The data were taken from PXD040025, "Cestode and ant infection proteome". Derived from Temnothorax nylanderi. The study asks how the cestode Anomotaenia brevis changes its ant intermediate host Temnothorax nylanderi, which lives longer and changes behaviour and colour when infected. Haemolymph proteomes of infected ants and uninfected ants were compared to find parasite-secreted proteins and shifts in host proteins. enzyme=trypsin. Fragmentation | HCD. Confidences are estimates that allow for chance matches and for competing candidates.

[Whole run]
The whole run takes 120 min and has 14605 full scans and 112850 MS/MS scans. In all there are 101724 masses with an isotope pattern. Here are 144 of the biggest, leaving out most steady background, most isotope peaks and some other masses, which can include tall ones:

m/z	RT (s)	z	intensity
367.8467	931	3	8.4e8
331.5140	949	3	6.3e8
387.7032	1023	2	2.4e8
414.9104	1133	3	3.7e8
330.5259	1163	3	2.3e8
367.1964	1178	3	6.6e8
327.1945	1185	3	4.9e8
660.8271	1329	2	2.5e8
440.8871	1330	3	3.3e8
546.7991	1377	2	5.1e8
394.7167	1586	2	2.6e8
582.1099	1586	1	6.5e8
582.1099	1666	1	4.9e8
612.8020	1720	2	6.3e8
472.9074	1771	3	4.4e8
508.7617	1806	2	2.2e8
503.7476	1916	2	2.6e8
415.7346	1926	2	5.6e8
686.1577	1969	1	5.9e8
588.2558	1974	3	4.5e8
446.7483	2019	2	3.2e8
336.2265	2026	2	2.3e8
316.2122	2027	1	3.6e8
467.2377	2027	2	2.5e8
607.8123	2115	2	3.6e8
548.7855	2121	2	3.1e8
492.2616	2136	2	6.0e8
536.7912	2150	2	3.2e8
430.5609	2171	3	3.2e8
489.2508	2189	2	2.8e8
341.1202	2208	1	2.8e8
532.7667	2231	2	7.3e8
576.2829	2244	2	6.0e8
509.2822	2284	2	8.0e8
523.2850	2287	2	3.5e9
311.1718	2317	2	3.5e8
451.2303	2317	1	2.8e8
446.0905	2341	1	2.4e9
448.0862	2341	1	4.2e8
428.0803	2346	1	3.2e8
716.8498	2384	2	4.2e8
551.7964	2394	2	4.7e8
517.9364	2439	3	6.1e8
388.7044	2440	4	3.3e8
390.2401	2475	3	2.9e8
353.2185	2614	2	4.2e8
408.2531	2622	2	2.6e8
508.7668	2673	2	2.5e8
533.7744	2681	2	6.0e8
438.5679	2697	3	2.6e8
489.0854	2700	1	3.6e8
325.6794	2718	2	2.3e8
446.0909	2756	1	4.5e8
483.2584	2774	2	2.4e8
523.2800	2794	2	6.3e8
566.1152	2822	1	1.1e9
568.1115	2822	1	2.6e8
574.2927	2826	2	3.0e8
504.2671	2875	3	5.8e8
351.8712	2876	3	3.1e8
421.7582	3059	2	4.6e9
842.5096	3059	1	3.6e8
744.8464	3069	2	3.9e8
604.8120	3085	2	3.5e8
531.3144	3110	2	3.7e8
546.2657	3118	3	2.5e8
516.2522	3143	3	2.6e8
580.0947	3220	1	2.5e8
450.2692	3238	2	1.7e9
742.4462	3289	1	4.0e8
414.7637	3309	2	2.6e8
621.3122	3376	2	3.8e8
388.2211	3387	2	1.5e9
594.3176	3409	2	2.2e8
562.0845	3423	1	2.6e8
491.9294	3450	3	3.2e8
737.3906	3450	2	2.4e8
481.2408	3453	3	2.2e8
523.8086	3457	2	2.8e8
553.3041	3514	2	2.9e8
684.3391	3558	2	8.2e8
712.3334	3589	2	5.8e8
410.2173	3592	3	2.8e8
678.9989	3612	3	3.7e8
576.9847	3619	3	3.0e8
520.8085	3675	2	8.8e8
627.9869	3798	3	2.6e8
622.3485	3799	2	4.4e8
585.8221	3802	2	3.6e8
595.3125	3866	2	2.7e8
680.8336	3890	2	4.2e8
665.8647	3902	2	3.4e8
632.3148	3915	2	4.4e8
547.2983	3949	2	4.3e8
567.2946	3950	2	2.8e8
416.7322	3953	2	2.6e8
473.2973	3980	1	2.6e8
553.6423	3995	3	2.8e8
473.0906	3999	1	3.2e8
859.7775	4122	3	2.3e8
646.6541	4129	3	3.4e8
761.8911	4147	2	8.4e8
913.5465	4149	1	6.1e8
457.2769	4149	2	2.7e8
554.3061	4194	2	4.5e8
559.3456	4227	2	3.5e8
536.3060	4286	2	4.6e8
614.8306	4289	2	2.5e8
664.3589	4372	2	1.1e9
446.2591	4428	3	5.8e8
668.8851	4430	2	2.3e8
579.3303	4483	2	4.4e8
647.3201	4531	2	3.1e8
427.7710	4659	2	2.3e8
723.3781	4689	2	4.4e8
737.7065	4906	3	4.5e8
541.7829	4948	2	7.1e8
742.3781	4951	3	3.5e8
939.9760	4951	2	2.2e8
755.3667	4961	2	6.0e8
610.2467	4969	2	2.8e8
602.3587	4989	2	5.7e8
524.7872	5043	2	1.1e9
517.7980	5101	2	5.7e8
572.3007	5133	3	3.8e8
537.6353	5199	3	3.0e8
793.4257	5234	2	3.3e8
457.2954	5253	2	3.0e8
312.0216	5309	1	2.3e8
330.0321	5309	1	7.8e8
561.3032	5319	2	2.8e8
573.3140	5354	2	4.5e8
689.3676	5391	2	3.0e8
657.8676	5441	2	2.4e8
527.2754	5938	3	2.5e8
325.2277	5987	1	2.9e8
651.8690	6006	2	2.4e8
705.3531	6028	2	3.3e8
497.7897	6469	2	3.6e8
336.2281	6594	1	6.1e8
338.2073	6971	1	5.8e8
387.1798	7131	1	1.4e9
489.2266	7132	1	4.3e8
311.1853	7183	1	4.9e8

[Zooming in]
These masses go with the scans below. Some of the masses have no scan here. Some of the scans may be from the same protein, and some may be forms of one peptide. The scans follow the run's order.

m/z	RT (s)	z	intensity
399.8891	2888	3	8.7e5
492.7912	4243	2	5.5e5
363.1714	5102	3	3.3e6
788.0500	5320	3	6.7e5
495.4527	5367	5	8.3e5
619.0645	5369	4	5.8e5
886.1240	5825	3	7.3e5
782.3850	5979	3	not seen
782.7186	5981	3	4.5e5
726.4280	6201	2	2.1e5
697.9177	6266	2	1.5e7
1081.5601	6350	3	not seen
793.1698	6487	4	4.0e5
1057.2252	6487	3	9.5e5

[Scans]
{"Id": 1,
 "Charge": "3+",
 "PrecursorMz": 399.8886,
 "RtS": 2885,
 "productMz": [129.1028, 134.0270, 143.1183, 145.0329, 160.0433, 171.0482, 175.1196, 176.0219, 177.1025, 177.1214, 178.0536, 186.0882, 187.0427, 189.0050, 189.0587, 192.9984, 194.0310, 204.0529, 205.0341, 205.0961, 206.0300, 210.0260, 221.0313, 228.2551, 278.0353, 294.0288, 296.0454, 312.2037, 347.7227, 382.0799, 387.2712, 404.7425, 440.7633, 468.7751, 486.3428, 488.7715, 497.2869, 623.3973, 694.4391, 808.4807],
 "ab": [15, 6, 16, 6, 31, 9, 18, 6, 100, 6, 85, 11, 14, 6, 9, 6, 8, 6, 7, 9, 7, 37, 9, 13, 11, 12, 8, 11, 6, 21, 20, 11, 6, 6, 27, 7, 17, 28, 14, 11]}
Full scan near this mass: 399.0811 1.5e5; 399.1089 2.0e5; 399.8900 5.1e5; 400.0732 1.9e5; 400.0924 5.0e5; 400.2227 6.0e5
Assignment: GFGGANAHVVLR - confident
Protein: Fatty acid synthase (LOC112456262, A0A6J1PYK4, Temnothorax curvispinosus)
Matched peaks:
175.1196	y1
177.1025	a2
186.0882	int. AN
205.0961	b2
312.2037	y5²⁺
347.7227	y6²⁺
387.2712	y3
404.7425	y7²⁺
468.7751	y9²⁺
486.3428	y4
488.7715	y10-NH3²⁺
497.2869	y10²⁺
623.3973	y5
694.4391	y6
808.4807	y7

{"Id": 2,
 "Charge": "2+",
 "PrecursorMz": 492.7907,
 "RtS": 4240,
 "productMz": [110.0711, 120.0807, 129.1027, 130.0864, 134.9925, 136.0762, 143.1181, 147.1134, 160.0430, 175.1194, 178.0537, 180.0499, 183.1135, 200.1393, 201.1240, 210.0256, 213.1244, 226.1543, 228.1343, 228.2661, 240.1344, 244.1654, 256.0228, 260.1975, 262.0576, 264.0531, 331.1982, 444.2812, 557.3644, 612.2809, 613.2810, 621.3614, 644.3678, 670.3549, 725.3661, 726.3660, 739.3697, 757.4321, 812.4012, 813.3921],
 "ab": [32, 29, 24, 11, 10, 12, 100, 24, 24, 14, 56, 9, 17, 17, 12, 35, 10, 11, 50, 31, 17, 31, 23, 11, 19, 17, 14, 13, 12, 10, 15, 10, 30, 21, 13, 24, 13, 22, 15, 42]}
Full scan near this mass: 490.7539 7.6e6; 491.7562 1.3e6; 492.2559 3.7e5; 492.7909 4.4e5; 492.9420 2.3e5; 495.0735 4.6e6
Assignment: LNIAELSPK - confident
Protein: Fatty acid synthase (LOC112456262, A0A6J1PYK4, Temnothorax curvispinosus)
Matched peaks:
129.1027	y1-H2O
130.0864	y1-NH3
147.1134	y1
200.1393	a2
226.1543	y2-H2O
228.1343	b2
244.1654	y2
331.1982	y3
444.2812	y4
644.3678	y6

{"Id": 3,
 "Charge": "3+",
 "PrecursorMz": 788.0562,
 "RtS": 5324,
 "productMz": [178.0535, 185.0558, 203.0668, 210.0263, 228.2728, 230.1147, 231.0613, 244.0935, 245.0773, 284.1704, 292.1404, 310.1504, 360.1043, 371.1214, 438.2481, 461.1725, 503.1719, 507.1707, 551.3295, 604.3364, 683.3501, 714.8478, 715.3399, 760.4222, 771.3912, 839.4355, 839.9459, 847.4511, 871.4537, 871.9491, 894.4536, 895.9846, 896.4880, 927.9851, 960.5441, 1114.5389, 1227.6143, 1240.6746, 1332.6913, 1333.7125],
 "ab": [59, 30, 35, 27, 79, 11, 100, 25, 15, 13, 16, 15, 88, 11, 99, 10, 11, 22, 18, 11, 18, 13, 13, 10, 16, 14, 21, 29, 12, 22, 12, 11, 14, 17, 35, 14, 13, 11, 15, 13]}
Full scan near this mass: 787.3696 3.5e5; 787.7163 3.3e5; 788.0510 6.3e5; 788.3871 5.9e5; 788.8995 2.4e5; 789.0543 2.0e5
Assignment: DDEFLSLLHIM(ox)HNNDIPGHK via the M+1 peak - fairly confident
Protein: Fatty acid synthase (LOC112456262, A0A6J1PYK4, Temnothorax curvispinosus)
Matched peaks:
203.0668	a2
231.0613	b2
245.0773	int. DE
284.1704	y2
292.1404	int. PGH
360.1043	b3
438.2481	y4
507.1707	b4
551.3295	y5
714.8478	y12²⁺
771.3912	y13²⁺
871.4537	y15²⁺
871.9491	y15²⁺+i
894.4536	y8
895.9846	y16-CH4SO²⁺
896.4880	y16-CH4SO²⁺+i
927.9851	y16²⁺
1114.5389	y19-H2O²⁺

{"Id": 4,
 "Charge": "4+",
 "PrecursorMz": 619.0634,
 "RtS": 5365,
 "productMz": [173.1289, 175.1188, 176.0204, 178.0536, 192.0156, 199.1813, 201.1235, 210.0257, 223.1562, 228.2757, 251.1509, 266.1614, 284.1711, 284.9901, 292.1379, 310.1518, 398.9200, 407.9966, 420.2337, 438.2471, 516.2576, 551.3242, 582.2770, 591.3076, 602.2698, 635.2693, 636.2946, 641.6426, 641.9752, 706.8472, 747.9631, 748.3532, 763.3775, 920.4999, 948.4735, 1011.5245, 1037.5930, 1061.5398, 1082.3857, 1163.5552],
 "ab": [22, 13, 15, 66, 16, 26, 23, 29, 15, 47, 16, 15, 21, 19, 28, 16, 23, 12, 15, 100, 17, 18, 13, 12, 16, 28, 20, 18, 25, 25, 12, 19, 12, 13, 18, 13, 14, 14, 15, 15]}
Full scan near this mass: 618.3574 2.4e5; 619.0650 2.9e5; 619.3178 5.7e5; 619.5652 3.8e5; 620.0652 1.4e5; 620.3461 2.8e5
Assignment: KDDEFLSLLHIMHNNDIPGHK - fairly confident
Protein: Fatty acid synthase (LOC112456262, A0A6J1PYK4, Temnothorax curvispinosus)
Matched peaks:
266.1614	y2-H2O
284.1711	y2
420.2337	y4-H2O
438.2471	y4
516.2576	y9²⁺
551.3242	y5
635.2693	b5
641.6426	b16³⁺
641.9752	b16³⁺+i
706.8472	y12²⁺
748.3532	b6
763.3775	y13²⁺
948.4735	b8
1061.5398	b9

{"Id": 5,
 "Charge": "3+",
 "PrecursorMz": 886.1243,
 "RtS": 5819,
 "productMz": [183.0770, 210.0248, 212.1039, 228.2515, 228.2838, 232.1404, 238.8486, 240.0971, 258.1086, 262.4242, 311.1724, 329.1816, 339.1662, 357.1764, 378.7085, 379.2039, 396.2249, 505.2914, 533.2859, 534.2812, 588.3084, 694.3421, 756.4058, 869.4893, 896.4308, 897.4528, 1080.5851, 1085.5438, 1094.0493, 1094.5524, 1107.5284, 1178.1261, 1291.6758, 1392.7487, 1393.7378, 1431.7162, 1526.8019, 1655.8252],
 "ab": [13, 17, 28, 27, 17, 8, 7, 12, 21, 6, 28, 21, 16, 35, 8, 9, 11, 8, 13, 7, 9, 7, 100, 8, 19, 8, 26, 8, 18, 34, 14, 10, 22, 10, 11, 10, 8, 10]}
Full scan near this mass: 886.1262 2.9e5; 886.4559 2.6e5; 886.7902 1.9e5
Assignment: EAGVIPANLHFDTPNPNIPALNEGR - fairly confident
Protein: Fatty acid synthase (LOC112456262, A0A6J1PYK4, Temnothorax curvispinosus)
Matched peaks:
183.0770	b2-H2O
212.1039	int. PN
232.1404	y2
240.0971	b3-H2O
258.1086	b3
329.1816	a4
339.1662	b4-H2O
357.1764	b4
378.7085	y7²⁺
396.2249	int. IPAN
533.2859	int. PANLH
588.3084	y5
756.4058	y7
869.4893	y8
896.4308	y16²⁺
1080.5851	y10
1085.5438	y20-NH3²⁺
1094.0493	y20²⁺
1094.5524	y20²⁺+i
1291.6758	y12
1392.7487	y13
1655.8252	b16-H2O

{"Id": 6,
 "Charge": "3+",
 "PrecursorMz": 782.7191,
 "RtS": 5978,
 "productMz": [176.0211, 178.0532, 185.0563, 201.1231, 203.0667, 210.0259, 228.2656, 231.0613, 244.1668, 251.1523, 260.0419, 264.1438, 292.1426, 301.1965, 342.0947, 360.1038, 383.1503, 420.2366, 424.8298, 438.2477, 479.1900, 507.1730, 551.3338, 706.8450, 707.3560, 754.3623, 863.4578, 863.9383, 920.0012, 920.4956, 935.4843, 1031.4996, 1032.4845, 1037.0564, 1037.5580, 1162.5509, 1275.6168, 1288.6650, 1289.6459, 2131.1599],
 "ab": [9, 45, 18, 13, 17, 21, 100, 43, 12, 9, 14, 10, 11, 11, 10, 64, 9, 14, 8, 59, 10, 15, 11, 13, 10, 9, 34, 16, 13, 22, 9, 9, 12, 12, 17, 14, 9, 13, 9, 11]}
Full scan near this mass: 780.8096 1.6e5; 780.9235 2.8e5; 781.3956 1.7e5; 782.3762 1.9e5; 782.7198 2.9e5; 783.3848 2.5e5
Assignment: DDEFLSLLHIMHNNDIPGHK via the M+1 peak - confident
Protein: Fatty acid synthase (LOC112456262, A0A6J1PYK4, Temnothorax curvispinosus)
Matched peaks:
201.1231	int. LS
203.0667	a2
231.0613	b2
251.1523	int. LH
292.1426	int. PGH
342.0947	b3-H2O
360.1038	b3
383.1503	int. MHN
420.2366	y4-H2O
438.2477	y4
507.1730	b4
551.3338	y5
706.8450	y12²⁺
863.4578	y15²⁺
920.0012	y16²⁺
920.4956	y16²⁺+i
1031.4996	y9
1162.5509	y10
1275.6168	y11

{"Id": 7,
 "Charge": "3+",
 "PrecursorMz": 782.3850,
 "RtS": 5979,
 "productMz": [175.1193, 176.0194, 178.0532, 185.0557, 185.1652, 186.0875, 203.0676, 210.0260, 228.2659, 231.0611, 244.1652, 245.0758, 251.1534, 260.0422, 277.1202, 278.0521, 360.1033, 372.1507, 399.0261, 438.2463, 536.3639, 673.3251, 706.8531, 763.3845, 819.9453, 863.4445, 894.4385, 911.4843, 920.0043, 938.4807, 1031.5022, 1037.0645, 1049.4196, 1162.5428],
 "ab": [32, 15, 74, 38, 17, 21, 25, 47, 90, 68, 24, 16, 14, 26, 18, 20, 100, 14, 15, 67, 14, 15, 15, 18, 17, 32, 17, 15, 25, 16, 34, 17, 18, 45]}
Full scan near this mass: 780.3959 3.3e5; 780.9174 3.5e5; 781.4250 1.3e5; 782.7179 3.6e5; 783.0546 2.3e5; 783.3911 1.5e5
Compared with scan 4, the neutral mass is about 128.09 Da lighter. Shared peaks include scan 4's y4, y12²⁺ and y13²⁺.
Assignment: DDEFLSLLHIMHNNDIPGHK - confident
Protein: Fatty acid synthase (LOC112456262, A0A6J1PYK4, Temnothorax curvispinosus)
Matched peaks:
203.0676	a2
231.0611	b2
245.0758	int. DE
277.1202	int. EF
360.1033	b3
438.2463	y4
706.8531	y12²⁺
763.3845	y13²⁺
863.4445	y15²⁺
894.4385	y8
911.4843	y16-NH3²⁺
920.0043	y16²⁺
1031.5022	y9
1162.5428	y10

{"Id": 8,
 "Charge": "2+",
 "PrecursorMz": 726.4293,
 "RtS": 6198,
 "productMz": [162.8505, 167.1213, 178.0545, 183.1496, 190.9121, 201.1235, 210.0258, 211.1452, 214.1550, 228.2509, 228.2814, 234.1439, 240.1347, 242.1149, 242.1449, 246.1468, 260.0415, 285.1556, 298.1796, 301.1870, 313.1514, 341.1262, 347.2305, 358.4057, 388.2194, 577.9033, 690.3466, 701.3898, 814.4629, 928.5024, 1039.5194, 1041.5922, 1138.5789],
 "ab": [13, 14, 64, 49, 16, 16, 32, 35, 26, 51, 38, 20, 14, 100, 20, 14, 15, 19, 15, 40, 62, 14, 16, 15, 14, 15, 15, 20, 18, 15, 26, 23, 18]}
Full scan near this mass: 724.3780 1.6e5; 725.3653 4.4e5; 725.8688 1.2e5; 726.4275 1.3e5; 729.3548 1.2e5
Assignment: unknown

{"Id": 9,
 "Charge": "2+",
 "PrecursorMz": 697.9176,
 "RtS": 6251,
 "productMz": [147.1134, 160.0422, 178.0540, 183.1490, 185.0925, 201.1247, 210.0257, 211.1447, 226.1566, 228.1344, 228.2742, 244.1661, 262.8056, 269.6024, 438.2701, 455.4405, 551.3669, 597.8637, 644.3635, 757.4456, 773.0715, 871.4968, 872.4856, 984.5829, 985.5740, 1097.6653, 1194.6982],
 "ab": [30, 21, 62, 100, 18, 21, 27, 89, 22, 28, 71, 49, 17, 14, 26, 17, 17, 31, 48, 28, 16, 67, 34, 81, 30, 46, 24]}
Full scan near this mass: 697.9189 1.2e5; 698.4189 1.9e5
Against scan 2, the neutral mass is about 410.25 Da heavier. The peaks in common include scan 2's y1, y2 and y6.
Assignment: LSPLLNIAELSPK - confident
Protein: Fatty acid synthase (LOC112456262, A0A6J1PYK4, Temnothorax curvispinosus)
Matched peaks:
147.1134	y1
183.1490	int. PL-CO
185.0925	int. SP
201.1247	b2
211.1447	int. PL
226.1566	y2-H2O
228.1344	int. LN
244.1661	y2
438.2701	int. PLLN
597.8637	y11²⁺
644.3635	y6
757.4456	y7
871.4968	y8
984.5829	y9
1097.6653	y10
1194.6982	y11

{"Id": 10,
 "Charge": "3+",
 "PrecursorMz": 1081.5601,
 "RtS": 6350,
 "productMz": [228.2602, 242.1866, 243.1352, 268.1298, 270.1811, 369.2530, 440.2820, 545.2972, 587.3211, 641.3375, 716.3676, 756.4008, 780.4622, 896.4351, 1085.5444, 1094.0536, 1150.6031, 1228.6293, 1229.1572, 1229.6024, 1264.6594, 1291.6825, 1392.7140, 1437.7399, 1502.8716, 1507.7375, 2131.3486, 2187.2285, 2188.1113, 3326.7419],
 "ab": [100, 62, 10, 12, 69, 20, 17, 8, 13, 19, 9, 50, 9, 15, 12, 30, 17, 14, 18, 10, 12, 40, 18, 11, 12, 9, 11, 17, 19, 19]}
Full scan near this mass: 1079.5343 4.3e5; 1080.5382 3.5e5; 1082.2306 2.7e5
Assignment: (cam)-VLVAM(ox)EAGVIPANLHFDTPNPNIPALNEGR - tentative
Protein: Fatty acid synthase (LOC112456262, A0A6J1PYK4, Temnothorax curvispinosus), if the peptide is right
Matched peaks:
242.1866	a2
270.1811	b2
369.2530	b3
440.2820	b4
587.3211	b5
641.3375	y6-H2O
716.3676	b6
756.4008	y7
896.4351	y16²⁺
1085.5444	y20-NH3²⁺
1094.0536	y20²⁺
1150.6031	y21²⁺
1228.6293	y23²⁺
1291.6825	y12
1392.7140	y13
1437.7399	y27²⁺
1507.7375	y14

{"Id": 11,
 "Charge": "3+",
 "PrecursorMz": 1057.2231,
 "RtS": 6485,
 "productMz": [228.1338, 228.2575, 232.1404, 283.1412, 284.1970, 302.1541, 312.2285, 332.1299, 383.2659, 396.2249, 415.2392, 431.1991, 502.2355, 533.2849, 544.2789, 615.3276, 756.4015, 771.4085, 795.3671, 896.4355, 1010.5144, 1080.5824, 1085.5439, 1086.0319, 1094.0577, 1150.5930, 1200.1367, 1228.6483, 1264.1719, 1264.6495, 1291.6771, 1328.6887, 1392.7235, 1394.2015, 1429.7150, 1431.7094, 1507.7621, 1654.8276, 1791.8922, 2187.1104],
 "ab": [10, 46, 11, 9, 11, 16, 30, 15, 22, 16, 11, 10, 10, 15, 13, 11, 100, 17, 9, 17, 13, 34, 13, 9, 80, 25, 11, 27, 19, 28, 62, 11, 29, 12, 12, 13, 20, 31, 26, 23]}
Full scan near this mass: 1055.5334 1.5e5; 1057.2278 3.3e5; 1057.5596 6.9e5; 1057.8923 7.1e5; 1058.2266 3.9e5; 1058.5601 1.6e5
Against scan 5, the neutral mass is about 513.30 Da heavier. Shared peaks include scan 5's y2, y7, y10, y12, y13 and y16²⁺. Shifted by that mass: that scan's b3 to 771.4085 (b8 here).
Assignment: VLVAMEAGVIPANLHFDTPNPNIPALNEGR - confident
Protein: Fatty acid synthase (LOC112456262, A0A6J1PYK4, Temnothorax curvispinosus)
Matched peaks:
228.1338	int. NL
232.1404	y2
283.1412	int. PAN
284.1970	int. LVA
302.1541	int. VAM
312.2285	b3
332.1299	int. AME
383.2659	b4
396.2249	int. IPAN
415.2392	int. LVAM
431.1991	int. VAME
533.2849	int. PANLH
756.4015	y7
771.4085	b8
896.4355	y16²⁺
1080.5824	y10
1085.5439	b21-NH3²⁺
1094.0577	b21²⁺
1150.5930	y21²⁺
1200.1367	y22²⁺
1228.6483	y23²⁺
1264.1719	y24²⁺
1291.6771	y12
1328.6887	y25²⁺
1392.7235	y13
1394.2015	y26²⁺
1429.7150	y27²⁺
1507.7621	y14
1654.8276	y15
1791.8922	y16
2187.1104	b21

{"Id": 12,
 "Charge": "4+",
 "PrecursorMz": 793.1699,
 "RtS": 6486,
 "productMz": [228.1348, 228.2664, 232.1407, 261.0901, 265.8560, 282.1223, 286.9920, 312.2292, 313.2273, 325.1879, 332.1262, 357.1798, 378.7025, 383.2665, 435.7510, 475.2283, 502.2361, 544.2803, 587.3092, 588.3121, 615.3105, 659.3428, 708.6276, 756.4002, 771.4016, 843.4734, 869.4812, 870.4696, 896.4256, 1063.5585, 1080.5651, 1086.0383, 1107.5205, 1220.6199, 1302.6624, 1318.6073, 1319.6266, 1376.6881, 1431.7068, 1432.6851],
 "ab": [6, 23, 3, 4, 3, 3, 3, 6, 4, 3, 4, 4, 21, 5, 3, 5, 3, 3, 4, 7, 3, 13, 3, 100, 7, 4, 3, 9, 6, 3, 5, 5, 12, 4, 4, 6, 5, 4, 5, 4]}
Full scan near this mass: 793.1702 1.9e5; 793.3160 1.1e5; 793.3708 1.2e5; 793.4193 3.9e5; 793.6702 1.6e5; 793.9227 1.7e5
Same neutral mass as scan 11, in a different charge state and at about the same time. Recurring here: scan 11's b3, b4, b8, y2, y7, y10 and y16²⁺.
Assignment: VLVAMEAGVIPANLHFDTPNPNIPALNEGR - fairly confident
Protein: Fatty acid synthase (LOC112456262, A0A6J1PYK4, Temnothorax curvispinosus)
Matched peaks:
228.1348	int. NL
232.1407	y2
261.0901	int. ME
312.2292	b3
325.1879	int. PNI
332.1262	int. AME
378.7025	y7²⁺
383.2665	b4
475.2283	y4
588.3121	y5
659.3428	y6
756.4002	y7
771.4016	b8
869.4812	y8
870.4696	b9
896.4256	y16²⁺
1063.5585	y10-NH3
1080.5651	y10

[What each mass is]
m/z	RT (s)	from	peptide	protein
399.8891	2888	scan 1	GFGGANAHVVLR	Fatty acid synthase (A0A6J1PYK4)
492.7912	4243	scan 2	LNIAELSPK	Fatty acid synthase (A0A6J1PYK4)
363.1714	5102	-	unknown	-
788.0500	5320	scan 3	DDEFLSLLHIM(ox)HNNDIPGHK via the M+1 peak	Fatty acid synthase (A0A6J1PYK4)
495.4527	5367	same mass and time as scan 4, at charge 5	KDDEFLSLLHIMHNNDIPGHK	Fatty acid synthase (A0A6J1PYK4)
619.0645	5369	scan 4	KDDEFLSLLHIMHNNDIPGHK	Fatty acid synthase (A0A6J1PYK4)
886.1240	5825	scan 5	EAGVIPANLHFDTPNPNIPALNEGR	Fatty acid synthase (A0A6J1PYK4)
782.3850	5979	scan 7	DDEFLSLLHIMHNNDIPGHK	Fatty acid synthase (A0A6J1PYK4)
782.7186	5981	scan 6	DDEFLSLLHIMHNNDIPGHK via the M+1 peak	Fatty acid synthase (A0A6J1PYK4)
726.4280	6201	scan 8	unknown	-
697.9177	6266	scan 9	LSPLLNIAELSPK	Fatty acid synthase (A0A6J1PYK4)
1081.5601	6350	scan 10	(cam)-VLVAM(ox)EAGVIPANLHFDTPNPNIPALNEGR (only a guess)	Fatty acid synthase (A0A6J1PYK4), if the peptide is right
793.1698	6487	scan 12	VLVAMEAGVIPANLHFDTPNPNIPALNEGR	Fatty acid synthase (A0A6J1PYK4)
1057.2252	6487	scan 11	VLVAMEAGVIPANLHFDTPNPNIPALNEGR	Fatty acid synthase (A0A6J1PYK4)

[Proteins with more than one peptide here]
- Scans 1, 2, 3, 4, 5, 6, 7, 9, 11 and 12: 7 peptides of Fatty acid synthase (LOC112456262, A0A6J1PYK4, Temnothorax curvispinosus). These scans cover residues 370-399, 420-431, 438-450 and 474-494 of its 2414 residues. Scan 10 may belong here too.